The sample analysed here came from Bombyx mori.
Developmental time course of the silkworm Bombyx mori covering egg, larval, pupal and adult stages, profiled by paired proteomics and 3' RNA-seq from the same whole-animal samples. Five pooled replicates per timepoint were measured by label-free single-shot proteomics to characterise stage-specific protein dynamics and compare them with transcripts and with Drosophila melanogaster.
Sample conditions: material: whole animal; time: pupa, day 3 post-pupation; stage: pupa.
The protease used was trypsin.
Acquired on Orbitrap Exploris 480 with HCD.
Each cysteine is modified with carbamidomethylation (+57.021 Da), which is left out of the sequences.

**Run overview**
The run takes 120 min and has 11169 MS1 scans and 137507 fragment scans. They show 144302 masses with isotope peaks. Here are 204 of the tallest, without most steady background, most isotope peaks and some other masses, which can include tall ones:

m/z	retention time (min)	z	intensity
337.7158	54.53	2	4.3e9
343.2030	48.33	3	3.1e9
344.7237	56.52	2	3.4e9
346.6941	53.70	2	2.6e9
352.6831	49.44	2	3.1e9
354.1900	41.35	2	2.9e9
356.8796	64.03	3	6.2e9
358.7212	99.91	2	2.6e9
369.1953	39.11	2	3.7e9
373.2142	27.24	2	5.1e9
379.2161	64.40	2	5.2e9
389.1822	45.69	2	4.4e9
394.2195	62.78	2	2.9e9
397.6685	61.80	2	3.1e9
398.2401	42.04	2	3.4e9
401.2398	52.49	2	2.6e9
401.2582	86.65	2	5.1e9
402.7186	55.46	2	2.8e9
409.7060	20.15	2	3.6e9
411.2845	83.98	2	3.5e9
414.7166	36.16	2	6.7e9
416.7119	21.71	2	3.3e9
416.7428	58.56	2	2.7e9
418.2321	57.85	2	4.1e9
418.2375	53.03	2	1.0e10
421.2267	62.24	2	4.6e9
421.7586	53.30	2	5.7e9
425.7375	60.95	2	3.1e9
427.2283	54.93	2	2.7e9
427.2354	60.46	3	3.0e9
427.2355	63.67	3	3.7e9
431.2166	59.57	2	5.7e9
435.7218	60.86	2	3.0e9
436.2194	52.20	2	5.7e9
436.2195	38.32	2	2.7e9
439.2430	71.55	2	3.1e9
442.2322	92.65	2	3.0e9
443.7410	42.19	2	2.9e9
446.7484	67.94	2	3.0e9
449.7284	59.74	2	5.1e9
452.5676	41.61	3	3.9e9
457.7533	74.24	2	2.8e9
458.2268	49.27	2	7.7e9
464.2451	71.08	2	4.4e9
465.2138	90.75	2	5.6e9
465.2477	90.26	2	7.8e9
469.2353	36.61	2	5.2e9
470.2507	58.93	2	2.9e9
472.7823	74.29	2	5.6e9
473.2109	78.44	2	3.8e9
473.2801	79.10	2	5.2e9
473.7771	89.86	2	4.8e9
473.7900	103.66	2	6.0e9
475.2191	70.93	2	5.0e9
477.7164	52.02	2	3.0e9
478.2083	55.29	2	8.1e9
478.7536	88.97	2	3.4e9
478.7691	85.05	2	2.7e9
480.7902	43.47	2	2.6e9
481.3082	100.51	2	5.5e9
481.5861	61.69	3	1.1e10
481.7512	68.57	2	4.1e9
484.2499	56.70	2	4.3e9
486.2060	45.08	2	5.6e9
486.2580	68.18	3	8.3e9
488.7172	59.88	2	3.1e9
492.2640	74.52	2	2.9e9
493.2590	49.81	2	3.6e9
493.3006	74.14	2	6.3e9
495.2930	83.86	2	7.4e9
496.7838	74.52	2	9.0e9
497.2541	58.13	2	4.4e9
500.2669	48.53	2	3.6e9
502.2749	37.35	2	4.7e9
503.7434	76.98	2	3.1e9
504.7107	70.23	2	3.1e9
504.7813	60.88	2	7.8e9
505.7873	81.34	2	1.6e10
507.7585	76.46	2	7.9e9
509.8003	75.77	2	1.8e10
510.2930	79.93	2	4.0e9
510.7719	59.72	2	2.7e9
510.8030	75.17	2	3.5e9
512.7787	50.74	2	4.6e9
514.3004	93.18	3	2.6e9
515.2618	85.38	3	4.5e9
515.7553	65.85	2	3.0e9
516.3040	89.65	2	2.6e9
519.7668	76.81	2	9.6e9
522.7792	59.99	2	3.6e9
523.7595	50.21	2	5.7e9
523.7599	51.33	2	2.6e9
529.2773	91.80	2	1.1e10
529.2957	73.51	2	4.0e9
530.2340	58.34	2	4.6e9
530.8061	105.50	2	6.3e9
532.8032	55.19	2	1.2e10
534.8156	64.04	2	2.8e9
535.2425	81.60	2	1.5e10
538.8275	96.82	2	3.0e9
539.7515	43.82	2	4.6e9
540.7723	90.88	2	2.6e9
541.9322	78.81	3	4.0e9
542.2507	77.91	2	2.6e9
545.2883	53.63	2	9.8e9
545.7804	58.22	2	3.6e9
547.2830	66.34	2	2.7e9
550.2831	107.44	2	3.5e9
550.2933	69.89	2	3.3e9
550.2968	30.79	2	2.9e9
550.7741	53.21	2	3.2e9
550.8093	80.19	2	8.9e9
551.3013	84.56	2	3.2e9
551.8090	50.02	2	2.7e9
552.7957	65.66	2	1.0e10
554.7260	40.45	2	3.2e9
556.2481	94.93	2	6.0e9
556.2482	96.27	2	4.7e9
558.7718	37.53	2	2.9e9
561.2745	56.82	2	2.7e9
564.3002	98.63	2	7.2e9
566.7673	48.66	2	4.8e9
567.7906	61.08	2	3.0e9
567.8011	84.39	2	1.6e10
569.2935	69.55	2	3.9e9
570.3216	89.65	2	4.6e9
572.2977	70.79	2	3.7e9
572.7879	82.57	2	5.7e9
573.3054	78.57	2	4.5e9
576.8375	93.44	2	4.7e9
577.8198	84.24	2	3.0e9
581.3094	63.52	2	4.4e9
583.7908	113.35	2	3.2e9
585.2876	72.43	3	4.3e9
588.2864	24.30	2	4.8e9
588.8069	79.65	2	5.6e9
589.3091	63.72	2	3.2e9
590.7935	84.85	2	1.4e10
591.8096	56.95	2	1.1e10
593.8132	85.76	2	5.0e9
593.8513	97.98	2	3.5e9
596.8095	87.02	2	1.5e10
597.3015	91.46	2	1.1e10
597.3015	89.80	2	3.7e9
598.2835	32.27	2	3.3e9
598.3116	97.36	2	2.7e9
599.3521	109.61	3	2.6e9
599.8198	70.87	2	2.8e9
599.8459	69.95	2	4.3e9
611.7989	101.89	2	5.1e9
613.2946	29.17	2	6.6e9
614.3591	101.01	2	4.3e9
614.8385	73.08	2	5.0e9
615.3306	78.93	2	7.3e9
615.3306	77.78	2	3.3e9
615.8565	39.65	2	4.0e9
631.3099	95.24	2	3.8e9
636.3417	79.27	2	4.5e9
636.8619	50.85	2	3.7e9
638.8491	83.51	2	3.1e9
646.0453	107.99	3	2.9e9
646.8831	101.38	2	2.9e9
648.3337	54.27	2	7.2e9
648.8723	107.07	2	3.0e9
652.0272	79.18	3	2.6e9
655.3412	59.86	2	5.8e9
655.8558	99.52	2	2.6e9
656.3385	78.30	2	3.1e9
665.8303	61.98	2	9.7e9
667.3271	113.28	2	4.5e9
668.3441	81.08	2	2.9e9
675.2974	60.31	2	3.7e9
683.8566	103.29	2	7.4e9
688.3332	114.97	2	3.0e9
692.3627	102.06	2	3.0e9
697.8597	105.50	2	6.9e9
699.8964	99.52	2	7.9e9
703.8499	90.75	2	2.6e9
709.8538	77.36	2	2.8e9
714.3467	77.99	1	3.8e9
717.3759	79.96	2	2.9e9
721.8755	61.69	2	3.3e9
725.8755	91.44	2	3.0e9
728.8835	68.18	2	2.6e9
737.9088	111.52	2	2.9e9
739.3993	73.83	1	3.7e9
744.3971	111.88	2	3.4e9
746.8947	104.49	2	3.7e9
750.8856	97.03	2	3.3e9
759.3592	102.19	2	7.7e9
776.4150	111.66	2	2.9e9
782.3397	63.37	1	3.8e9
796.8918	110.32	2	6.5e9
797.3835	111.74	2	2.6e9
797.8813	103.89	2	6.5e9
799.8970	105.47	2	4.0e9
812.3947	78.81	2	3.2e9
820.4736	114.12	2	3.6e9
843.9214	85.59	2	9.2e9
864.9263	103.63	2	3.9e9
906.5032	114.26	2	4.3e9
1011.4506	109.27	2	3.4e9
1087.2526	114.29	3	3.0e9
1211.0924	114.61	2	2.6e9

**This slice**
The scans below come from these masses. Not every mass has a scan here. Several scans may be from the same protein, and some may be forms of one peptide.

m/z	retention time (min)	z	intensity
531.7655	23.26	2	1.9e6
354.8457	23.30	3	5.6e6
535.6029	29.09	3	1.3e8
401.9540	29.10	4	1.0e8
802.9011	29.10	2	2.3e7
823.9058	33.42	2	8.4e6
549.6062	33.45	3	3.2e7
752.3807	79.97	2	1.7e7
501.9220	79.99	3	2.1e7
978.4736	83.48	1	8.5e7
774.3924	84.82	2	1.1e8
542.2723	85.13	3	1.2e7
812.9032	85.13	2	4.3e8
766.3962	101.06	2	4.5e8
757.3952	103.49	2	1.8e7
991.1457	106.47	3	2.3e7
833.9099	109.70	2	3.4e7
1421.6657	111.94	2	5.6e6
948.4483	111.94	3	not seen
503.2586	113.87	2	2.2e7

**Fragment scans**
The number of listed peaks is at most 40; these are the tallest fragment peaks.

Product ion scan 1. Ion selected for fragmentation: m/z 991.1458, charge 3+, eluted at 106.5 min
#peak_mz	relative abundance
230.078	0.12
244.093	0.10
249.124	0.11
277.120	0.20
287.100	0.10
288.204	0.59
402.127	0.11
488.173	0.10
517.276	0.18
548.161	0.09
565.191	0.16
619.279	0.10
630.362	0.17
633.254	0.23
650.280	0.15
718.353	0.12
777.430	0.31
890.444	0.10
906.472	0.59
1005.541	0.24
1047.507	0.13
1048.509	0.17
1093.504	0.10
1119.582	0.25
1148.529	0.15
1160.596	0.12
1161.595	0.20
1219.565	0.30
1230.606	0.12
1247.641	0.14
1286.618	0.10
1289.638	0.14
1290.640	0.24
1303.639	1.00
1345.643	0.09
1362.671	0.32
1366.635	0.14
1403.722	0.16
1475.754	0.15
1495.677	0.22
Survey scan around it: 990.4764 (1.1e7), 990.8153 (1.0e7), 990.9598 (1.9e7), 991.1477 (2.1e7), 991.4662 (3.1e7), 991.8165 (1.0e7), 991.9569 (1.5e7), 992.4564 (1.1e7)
Interpretation: KYGLAGANDEEAFEIDQNVEFLNDIR as its M+1 isotope
Certainty: 99%
Not ruled out: none
What each peak is:
y2	288.204
y4	517.276
y5	630.362
y6	777.430
y7	906.472
y8	1005.541
y9	1119.582
y10	1247.641
y11	1362.671
y12	1475.754
b9	890.444
b11	1148.529
b12	1219.565
b13	1366.635
b14	1495.677
y10-NH3	1230.606
y11-NH3	1345.643
internal ND	230.078
internal DQ	244.093
internal FE-CO	249.124
internal FE	277.120

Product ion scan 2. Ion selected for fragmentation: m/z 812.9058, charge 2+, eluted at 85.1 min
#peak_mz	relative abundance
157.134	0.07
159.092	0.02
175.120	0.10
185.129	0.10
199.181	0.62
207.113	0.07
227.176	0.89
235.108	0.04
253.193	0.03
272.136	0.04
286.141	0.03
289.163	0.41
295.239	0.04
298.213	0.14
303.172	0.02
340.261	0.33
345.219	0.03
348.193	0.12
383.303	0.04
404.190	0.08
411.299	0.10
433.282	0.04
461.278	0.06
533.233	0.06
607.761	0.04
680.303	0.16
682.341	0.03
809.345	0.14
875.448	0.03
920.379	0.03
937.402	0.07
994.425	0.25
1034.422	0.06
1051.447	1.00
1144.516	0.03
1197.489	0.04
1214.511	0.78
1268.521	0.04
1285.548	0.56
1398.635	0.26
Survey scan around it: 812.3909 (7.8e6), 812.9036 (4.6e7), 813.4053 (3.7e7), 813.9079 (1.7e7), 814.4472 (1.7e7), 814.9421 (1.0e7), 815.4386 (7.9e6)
Interpretation: LLLAYGGQEFEDNR
Certainty: 99%
Not ruled out: none
What each peak is:
y1	175.120
y2	289.163
y3	404.190
y4	533.233
y5	680.303
y6	809.345
y7	937.402
y8	994.425
y9	1051.447
y10	1214.511
y10++	607.761
y11	1285.548
y12	1398.635
b2	227.176
b3	340.261
b4	411.299
y2-NH3	272.136
y7-NH3	920.379
y9-NH3	1034.422
y10-NH3	1197.489
y11-NH3	1268.521
a2	199.181
a4	383.303
internal LA-CO	157.134
internal LA	185.129
internal AY-CO	207.113
internal AY	235.108
internal LLA	298.213
internal LAY	348.193
internal LLAY	461.278

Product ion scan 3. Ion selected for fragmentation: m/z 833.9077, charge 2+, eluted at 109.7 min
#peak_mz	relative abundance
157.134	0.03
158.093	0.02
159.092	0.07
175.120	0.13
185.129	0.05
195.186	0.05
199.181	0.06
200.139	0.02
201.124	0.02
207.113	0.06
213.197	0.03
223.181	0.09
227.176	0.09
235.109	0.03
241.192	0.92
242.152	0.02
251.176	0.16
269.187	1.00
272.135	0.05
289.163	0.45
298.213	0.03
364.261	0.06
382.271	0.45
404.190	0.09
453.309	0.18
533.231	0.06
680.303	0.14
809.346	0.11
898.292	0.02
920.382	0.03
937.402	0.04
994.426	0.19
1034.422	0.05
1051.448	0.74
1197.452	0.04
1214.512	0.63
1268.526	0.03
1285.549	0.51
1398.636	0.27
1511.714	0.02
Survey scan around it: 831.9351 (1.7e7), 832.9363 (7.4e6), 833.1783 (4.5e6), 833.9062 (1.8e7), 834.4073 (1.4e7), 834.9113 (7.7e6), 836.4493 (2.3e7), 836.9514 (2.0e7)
Compared with scan 2, the neutral mass is about 42.00 Da heavier. Recurring here: that scan's y5, y6, y7, y8, y9, y10, y11 and y12. Shifted by that mass: that scan's b2 to 269.187, b3 to 382.271, b4 to 453.309.
Interpretation: (ac)-LLLAYGGQEFEDNR
Certainty: 85%
Not ruled out: something unlisted (15%)
What each peak is:
y1	175.120
y2	289.163
y3	404.190
y4	533.231
y5	680.303
y6	809.346
y7	937.402
y8	994.426
y9	1051.448
y10	1214.512
y11	1285.549
y12	1398.636
y13	1511.714
b2	269.187
b3	382.271
b4	453.309
y1-NH3	158.093
y2-NH3	272.135
y7-NH3	920.382
y9-NH3	1034.422
y11-NH3	1268.526
b2-H2O	251.176
b3-H2O	364.261
a2	241.192
internal LA-CO	157.134
internal LA	185.129
internal LL-CO	199.181
internal AY-CO	207.113
internal LL	227.176
internal AY	235.109
internal LLA	298.213

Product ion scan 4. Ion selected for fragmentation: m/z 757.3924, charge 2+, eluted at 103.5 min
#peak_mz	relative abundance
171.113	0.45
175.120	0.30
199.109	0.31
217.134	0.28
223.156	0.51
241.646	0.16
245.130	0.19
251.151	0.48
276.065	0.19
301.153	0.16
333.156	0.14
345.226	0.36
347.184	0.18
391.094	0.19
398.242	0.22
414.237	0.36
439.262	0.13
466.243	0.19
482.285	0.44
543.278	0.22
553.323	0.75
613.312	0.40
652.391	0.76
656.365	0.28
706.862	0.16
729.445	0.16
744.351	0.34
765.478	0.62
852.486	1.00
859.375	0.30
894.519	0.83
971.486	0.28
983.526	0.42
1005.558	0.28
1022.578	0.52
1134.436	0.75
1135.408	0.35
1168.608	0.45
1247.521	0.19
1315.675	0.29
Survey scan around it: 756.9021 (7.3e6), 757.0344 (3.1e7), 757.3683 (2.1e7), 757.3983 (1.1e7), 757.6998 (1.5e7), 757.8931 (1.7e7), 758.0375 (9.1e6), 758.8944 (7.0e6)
Interpretation: TPFGQMPVLEID(-h2o)GK
Certainty: 85%
Not ruled out: something unlisted (15%)
What each peak is:
y3	301.153
y4	414.237
y5	543.278
y6	656.365
y8	852.486
y9	983.526
y11	1168.608
y12	1315.675
y13++	706.862
b2	199.109
a2	171.113
internal FGQ	333.156

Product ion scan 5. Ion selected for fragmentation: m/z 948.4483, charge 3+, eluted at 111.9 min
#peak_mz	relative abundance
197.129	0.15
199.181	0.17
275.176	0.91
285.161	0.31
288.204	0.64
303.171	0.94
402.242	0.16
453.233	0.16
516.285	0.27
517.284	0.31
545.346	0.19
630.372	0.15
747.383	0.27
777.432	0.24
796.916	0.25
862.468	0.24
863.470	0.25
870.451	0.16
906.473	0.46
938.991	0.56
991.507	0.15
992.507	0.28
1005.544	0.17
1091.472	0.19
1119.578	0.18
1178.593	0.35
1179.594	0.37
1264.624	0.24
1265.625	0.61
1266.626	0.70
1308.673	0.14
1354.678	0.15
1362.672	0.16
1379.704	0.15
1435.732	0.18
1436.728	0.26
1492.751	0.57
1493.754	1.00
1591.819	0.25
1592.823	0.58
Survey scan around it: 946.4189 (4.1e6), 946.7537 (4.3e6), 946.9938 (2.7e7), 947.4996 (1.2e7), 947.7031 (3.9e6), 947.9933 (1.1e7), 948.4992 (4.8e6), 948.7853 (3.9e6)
Interpretation: YGLAGANDEEAFEIDQNVEFLNDIR as its M+1 isotope
Certainty: 90%
Not ruled out: none
What each peak is:
y2	288.204
y6	777.432
y7	906.473
y8	1005.544
y9	1119.578
y11	1362.672
b11	1091.472

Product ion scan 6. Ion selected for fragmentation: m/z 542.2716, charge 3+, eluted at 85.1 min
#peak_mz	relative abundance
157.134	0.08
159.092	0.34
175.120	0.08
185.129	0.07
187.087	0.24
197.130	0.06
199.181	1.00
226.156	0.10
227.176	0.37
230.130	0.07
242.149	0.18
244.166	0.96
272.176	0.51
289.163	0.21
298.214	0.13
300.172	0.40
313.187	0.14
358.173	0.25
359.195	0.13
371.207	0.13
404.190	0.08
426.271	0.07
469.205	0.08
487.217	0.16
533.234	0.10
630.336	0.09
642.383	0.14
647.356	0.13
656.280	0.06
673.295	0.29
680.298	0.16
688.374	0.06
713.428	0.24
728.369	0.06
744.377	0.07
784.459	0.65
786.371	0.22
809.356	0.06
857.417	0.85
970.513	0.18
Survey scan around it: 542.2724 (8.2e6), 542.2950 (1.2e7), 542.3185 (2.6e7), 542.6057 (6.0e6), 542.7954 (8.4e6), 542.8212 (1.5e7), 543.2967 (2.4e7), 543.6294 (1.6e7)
Same neutral mass as scan 2, at another charge and at about the same time. Recurring here: scan 2's b2, y1, y2, y3, y4 and y5.
Interpretation: LLLAYGGQEFEDNR
Certainty: 99%
Not ruled out: none
What each peak is:
y1	175.120
y2	289.163
y3	404.190
y4	533.234
y5	680.298
y7++	469.205
b2	227.176
a2	199.181
internal LLA	298.214
Probably co-isolated: LWAAVAIDPK, 2+, precursor 542.32. Ions: y2 244.166, b2 300.172, y3 359.195, b3 371.207, y6 642.383, y8 784.459

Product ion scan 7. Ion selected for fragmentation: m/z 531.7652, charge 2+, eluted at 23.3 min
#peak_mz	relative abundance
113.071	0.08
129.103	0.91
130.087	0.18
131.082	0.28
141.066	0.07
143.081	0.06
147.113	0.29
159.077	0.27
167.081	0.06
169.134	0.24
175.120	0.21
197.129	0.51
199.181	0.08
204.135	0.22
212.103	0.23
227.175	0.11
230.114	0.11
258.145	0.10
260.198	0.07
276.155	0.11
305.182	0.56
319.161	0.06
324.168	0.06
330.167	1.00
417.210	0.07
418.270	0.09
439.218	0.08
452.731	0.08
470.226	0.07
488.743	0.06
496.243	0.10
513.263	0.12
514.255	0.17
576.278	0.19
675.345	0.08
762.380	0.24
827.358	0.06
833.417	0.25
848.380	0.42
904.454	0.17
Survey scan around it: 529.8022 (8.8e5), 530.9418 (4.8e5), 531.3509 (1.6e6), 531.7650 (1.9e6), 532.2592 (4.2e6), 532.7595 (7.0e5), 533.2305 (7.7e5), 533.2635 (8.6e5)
Interpretation: ASAASVHYEK
Certainty: 99%
Not ruled out: none
What each peak is:
y1	147.113
y2	276.155
y3	439.218
y4	576.278
y5	675.345
y6	762.380
y7	833.417
y7++	417.210
y8	904.454
y8++	452.731
y9++	496.243
b2	159.077
b3	230.114
y1-H2O	129.103
y1-NH3	130.087
y2-H2O	258.145
b2-H2O	141.066
b3-H2O	212.103
a2	131.082
internal SVH	324.168

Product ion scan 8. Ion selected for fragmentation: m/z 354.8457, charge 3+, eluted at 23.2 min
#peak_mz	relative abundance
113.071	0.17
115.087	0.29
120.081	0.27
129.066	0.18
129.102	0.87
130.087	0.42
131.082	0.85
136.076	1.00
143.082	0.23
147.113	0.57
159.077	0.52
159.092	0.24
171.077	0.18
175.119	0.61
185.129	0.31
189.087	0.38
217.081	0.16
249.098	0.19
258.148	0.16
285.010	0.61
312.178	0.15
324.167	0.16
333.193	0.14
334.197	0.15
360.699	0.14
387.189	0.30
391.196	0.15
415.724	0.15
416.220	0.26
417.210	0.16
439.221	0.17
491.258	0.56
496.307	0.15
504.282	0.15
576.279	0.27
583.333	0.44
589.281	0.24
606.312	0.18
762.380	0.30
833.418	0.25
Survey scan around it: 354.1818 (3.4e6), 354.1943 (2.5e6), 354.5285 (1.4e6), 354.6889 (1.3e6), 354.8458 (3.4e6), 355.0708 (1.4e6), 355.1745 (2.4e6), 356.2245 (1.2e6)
Same neutral mass as scan 7, at another charge and at about the same time. The peaks in common include that scan's b2, y1, y3, y4, y6, y7 and y7++.
Interpretation: ASAASVHYEK
Certainty: 99%
Not ruled out: none
What each peak is:
y1	147.113
y3	439.221
y4	576.279
y6	762.380
y7	833.418
y7++	417.210
b2	159.077
y1-H2O	129.102
y1-NH3	130.087
y2-H2O	258.148
a2	131.082
internal SVH	324.167
immonium Y	136.076

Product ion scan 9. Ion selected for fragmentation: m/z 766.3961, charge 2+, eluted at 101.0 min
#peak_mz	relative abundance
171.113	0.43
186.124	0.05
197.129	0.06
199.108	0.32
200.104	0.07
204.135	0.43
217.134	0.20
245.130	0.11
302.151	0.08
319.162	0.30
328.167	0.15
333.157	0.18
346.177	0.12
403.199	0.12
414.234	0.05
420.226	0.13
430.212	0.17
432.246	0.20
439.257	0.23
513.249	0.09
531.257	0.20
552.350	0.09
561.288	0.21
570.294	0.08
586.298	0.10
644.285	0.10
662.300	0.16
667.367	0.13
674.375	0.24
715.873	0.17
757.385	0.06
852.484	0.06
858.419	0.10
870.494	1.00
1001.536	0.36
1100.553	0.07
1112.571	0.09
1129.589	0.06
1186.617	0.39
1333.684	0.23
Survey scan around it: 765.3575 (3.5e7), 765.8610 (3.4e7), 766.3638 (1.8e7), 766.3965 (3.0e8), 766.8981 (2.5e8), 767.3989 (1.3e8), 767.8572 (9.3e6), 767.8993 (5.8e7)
Against scan 4, the neutral mass is about 18.01 Da heavier. Recurring here: scan 4's b2. Moved by the same mass: that scan's y3 to 319.162, y4 to 432.246, y5 to 561.288, y6 to 674.375, y8 to 870.494.
Interpretation: TPFGQMPVLEIDGK
Certainty: 99%
Not ruled out: none
What each peak is:
y2	204.135
y3	319.162
y4	432.246
y5	561.288
y6	674.375
y8	870.494
y9	1001.536
y10	1129.589
y11	1186.617
y12	1333.684
y13++	715.873
b2	199.108
b3	346.177
b4	403.199
b5	531.257
b6	662.300
b8	858.419
b10	1100.553
y2-H2O	186.124
y4-H2O	414.234
y8-H2O	852.484
y10-NH3	1112.571
b3-H2O	328.167
b5-H2O	513.249
b6-H2O	644.285
a2	171.113
precursor-H2O++	757.385
internal PV	197.129
internal PF-CO	217.134
internal PF	245.130
internal PFG	302.151
internal FGQ	333.157
internal PFGQ	430.212
internal PVLE	439.257
internal PVLEID	667.367

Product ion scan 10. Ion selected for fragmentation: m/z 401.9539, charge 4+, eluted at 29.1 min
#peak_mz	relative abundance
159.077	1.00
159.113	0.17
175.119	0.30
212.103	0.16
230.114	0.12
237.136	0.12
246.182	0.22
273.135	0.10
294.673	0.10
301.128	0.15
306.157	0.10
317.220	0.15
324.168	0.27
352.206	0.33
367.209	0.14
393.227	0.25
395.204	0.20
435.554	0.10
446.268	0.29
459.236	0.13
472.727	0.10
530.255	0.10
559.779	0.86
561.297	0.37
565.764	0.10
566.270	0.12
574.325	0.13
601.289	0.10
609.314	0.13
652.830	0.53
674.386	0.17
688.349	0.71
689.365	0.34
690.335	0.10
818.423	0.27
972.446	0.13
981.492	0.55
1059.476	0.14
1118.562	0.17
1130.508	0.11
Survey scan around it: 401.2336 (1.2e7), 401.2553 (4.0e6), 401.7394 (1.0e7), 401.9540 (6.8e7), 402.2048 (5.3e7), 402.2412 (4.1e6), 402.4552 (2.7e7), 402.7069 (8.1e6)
Compared with scan 7, this peptide measures about 542.27 Da heavier. Shared peaks include scan 7's b2 and b3. Moved by the same mass, divided by the ion's charge: scan 7's y2 to 818.423 (y7 here), y3 to 981.492 (y8 here), y4 to 1118.562 (y9 here), y7++ to 688.349 (y12++ here).
Interpretation: ASAASVHYEKDEAVK
Certainty: 99%
Not ruled out: none
What each peak is:
y2	246.182
y3	317.220
y3++	159.113
y7	818.423
y8	981.492
y9	1118.562
y9++	559.779
y10++	609.314
y11++	652.830
y11+++	435.554
y12++	688.349
y12+++	459.236
b2	159.077
b3	230.114
b3-H2O	212.103
internal VH	237.136
internal SVH-H2O	306.157
internal SVH	324.168
internal ASVH	395.204

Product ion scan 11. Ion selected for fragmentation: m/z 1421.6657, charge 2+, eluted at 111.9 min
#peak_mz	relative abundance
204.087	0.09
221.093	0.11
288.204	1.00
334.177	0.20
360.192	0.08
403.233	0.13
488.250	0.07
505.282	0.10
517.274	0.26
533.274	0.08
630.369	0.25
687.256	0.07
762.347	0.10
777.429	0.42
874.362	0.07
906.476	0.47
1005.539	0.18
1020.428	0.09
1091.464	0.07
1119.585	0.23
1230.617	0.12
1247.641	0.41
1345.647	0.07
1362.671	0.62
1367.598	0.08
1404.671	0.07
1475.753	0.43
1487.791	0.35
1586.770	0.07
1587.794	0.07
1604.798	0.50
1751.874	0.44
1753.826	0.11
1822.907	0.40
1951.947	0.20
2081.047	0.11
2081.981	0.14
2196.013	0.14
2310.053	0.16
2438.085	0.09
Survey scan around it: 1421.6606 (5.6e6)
Interpretation: YGLAGANDEEAFEIDQNVEFLNDIR
Certainty: 99%
Not ruled out: none
What each peak is:
y2	288.204
y3	403.233
y4	517.274
y6	777.429
y7	906.476
y8	1005.539
y9	1119.585
y10	1247.641
y11	1362.671
y12	1475.753
y13	1604.798
y14	1751.874
y15	1822.907
y16	1951.947
y18	2196.013
y19	2310.053
b2	221.093
b3	334.177
b6	533.274
b8	762.347
b10	1020.428
b11	1091.464
y10-NH3	1230.617
y11-NH3	1345.647
y13-H2O	1586.770
b9-NH3	874.362
a6	505.282

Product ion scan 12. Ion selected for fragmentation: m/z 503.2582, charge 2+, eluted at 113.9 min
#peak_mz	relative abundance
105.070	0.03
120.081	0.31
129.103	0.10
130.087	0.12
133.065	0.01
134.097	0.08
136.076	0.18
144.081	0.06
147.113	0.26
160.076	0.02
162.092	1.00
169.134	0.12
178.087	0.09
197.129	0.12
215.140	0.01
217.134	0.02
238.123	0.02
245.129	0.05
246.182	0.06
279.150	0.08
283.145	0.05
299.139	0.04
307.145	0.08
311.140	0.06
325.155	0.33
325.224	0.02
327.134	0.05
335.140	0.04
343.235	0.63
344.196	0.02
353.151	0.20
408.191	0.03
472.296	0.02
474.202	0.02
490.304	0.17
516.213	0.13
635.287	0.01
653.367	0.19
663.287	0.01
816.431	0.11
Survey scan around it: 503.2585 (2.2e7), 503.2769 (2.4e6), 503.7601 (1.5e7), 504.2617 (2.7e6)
Interpretation: (ac)-FYYFPVK
Certainty: 90%
Not ruled out: none
What each peak is:
y1	147.113
y2	246.182
y3	343.235
y4	490.304
y5	653.367
y6	816.431
b2	353.151
b3	516.213
b4	663.287
y1-H2O	129.103
y1-NH3	130.087
y3-H2O	325.224
y4-H2O	472.296
b2-H2O	335.140
a1	162.092
a2	325.155
a4	635.287
internal PV-CO	169.134
internal PV	197.129
internal FP-CO	217.134
internal FP	245.129
internal YF-CO	283.145
internal YY-CO	299.139
internal YF	311.140
internal YY	327.134
internal FPV	344.196
internal YFP	408.191
internal YYF	474.202
immonium F	120.081
immonium Y	136.076

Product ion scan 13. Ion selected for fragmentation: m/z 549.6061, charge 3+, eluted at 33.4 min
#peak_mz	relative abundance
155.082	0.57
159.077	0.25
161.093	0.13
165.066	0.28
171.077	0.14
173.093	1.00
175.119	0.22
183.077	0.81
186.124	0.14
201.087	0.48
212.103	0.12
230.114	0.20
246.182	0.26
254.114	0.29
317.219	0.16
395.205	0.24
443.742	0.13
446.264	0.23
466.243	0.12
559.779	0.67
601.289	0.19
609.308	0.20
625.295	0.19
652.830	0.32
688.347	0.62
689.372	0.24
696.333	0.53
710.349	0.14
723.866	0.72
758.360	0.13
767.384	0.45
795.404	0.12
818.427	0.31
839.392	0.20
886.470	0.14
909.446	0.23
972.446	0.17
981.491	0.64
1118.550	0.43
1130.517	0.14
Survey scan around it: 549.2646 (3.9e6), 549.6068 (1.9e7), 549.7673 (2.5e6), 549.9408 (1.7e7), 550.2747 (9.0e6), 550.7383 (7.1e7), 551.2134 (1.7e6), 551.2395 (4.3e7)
Relative to scan 10, the neutral mass is about 42.01 Da heavier. Recurring here: that scan's y3, y7, y8, y9, y9++, y10++, y11++ and y12++. Shifted by that mass: scan 10's b2 to 201.087.
Interpretation: (ac)-ASAASVHYEKDEAVK
Certainty: 85%
Not ruled out: something unlisted (15%)
What each peak is:
y2	246.182
y3	317.219
y4	446.264
y7	818.427
y8	981.491
y9	1118.550
y9++	559.779
y10++	609.308
y11++	652.830
y12++	688.347
y13++	723.866
y14++	767.384
b2	201.087
b2-H2O	183.077
b3-H2O	254.114
a2	173.093
internal SA	159.077
internal SAA-H2O	212.103
internal SAA	230.114
internal ASVH	395.205

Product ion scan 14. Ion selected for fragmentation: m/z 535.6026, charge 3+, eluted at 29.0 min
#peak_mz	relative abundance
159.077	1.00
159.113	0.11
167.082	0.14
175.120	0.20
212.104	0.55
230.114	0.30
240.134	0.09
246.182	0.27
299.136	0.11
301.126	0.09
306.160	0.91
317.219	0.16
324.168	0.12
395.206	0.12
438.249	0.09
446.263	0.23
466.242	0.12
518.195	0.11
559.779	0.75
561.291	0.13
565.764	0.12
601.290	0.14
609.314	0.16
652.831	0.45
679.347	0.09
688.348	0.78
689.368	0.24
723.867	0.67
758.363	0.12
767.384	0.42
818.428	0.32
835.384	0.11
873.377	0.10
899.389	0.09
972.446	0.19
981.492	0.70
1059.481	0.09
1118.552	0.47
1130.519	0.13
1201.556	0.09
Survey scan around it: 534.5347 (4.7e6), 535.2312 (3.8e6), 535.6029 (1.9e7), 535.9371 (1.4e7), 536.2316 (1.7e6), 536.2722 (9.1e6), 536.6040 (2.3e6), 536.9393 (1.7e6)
Same neutral mass as scan 10, at another charge and at about the same time. The peaks in common include scan 10's y3++, y7, y8, y9, y9++, y10++, y11++ and y12++.
Interpretation: ASAASVHYEKDEAVK
Certainty: 99%
Not ruled out: none
What each peak is:
y2	246.182
y3	317.219
y3++	159.113
y4	446.263
y5	561.291
y7	818.428
y8	981.492
y9	1118.552
y9++	559.779
y10++	609.314
y11++	652.831
y12++	688.348
y13++	723.867
y14++	767.384
b2	159.077
b3	230.114
y12-H2O++	679.347
b3-H2O	212.104
internal SVH	324.168
internal ASVH	395.206

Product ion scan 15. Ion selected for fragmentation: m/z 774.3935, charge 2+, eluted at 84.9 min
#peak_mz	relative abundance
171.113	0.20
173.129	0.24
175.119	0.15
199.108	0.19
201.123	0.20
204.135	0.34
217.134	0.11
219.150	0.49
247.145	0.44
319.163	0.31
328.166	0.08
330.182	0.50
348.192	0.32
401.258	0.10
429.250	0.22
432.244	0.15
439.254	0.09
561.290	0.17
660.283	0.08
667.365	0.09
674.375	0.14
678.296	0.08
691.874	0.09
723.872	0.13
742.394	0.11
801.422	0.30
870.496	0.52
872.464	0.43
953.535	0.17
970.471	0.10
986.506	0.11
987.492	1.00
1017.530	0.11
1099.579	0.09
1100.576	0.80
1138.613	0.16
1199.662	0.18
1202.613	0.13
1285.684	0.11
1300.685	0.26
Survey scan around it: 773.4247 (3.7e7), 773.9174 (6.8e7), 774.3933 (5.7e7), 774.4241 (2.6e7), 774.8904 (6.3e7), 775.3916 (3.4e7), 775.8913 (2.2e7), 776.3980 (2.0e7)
Relative to scan 9, this peptide measures about 15.99 Da heavier. The peaks in common include that scan's b2, y2, y3, y4, y5, y6 and y8. Shifted by that mass, divided by the ion's charge: scan 9's b6 to 678.296, y9 to 1017.530, y11 to 1202.613, y13++ to 723.872.
Interpretation: TPFGQM(ox)PVLEIDGK
Certainty: 99%
Not ruled out: none
What each peak is:
y2	204.135
y3	319.163
y4	432.244
y5	561.290
y6	674.375
y8	870.496
y9	1017.530
y11	1202.613
y13++	723.872
b2	199.108
b6	678.296
b9	987.492
y9-CH4SO	953.535
y11-CH4SO	1138.613
y12-CH4SO	1285.684
y13-CH4SO++	691.874
b3-H2O	328.166
b6-H2O	660.283
b9-NH3	970.471
a2	171.113
precursor-CH4SO++	742.394
internal PVLE	439.254
internal PVLEID	667.365
Probably co-isolated: FVTVLNAGENNIVR, 2+, precursor 773.42. Ions: y1 175.119, b2 247.145, b3 348.192, y7 801.422, y8 872.464, y9 986.506

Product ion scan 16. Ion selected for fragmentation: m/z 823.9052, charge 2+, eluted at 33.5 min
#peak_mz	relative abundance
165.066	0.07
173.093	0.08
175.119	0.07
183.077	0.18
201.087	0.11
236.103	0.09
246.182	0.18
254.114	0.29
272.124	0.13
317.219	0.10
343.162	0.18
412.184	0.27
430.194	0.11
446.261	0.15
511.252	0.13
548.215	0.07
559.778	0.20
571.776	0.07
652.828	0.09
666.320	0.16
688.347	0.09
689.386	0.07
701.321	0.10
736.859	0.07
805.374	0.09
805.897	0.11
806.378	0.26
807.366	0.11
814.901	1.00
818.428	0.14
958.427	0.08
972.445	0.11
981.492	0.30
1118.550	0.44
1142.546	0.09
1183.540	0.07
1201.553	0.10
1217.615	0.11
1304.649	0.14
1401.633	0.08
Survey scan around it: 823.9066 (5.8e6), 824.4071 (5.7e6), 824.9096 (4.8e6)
Same neutral mass as scan 13, at another charge and at about the same time. Recurring here: that scan's y3, y4, y7, y8, y9, y9++, y11++ and y12++.
Interpretation: (ac)-ASAASVHYEKDEAVK
Certainty: 85%
Not ruled out: something unlisted (15%)
What each peak is:
y2	246.182
y3	317.219
y4	446.261
y6	689.386
y7	818.428
y8	981.492
y9	1118.550
y9++	559.778
y10	1217.615
y11	1304.649
y11++	652.828
y12++	688.347
b2	201.087
b3	272.124
b4	343.162
b5	430.194
b7	666.320
b9	958.427
b11	1201.553
b13	1401.633
b13++	701.321
b2-H2O	183.077
b3-H2O	254.114
b5-H2O	412.184
b6-H2O	511.252
b11-H2O	1183.540
a2	173.093
precursor-H2O++	814.901

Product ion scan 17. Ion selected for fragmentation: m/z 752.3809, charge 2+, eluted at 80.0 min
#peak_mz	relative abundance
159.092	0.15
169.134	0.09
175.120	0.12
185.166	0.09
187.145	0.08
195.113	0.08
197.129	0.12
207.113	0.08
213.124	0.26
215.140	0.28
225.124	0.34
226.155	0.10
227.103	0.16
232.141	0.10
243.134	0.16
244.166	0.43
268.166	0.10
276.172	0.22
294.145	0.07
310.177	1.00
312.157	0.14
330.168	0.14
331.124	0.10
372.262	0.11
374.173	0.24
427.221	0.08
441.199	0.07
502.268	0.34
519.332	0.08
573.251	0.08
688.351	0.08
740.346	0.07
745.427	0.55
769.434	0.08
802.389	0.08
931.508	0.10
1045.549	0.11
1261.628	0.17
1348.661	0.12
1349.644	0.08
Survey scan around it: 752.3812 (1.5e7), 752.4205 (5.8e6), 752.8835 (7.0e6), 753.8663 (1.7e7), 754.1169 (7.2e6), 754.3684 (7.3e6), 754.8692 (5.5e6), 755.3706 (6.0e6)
Interpretation: (ac)-ISSENWPEFKPK
Certainty: 90%
Not ruled out: none
What each peak is:
y2	244.166
y3	372.262
y4	519.332
y6	745.427
y7	931.508
y8	1045.549
y10	1261.628
y11	1348.661
b2	243.134
b3	330.168
b5	573.251
y2-H2O	226.155
b2-H2O	225.124
b3-H2O	312.157
b4-H2O	441.199
a2	215.140
internal PE	227.103
internal FK	276.172
internal SEN	331.124
internal PEF	374.173
internal PEFK	502.268
immonium W	159.092

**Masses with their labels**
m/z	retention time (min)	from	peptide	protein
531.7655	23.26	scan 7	ASAASVHYEK	GST sigma
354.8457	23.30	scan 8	ASAASVHYEK	GST sigma
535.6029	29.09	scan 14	ASAASVHYEKDEAVK	GST sigma
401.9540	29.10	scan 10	ASAASVHYEKDEAVK	GST sigma
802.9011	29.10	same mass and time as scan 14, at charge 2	ASAASVHYEKDEAVK	GST sigma
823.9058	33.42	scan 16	(ac)-ASAASVHYEKDEAVK	GST sigma
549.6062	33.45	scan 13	(ac)-ASAASVHYEKDEAVK	GST sigma
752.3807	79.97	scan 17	(ac)-ISSENWPEFKPK	GST sigma
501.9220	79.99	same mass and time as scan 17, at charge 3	(ac)-ISSENWPEFKPK	GST sigma
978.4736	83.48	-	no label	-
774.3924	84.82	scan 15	TPFGQM(ox)PVLEIDGK	GST sigma
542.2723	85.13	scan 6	LLLAYGGQEFEDNR	GST sigma
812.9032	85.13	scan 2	LLLAYGGQEFEDNR	GST sigma
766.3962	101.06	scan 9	TPFGQMPVLEIDGK	GST sigma
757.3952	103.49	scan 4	TPFGQMPVLEID(-h2o)GK	GST sigma
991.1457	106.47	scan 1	KYGLAGANDEEAFEIDQNVEFLNDIR as its M+1 isotope	GST sigma
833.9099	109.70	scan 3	(ac)-LLLAYGGQEFEDNR	GST sigma
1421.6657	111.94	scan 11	YGLAGANDEEAFEIDQNVEFLNDIR	GST sigma
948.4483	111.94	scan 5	YGLAGANDEEAFEIDQNVEFLNDIR as its M+1 isotope	GST sigma
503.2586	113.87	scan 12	(ac)-FYYFPVK	GST sigma

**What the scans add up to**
- Scans 1, 2, 3, 4, 5, 6, 7, 8, 9, 10, 11, 12, 13, 14, 15, 16 and 17: 8 peptides of glutathione transferase (GST sigma, Q5CCJ4). These scans cover residues 6-12, 20-59 and 74-114 of its 204 residues.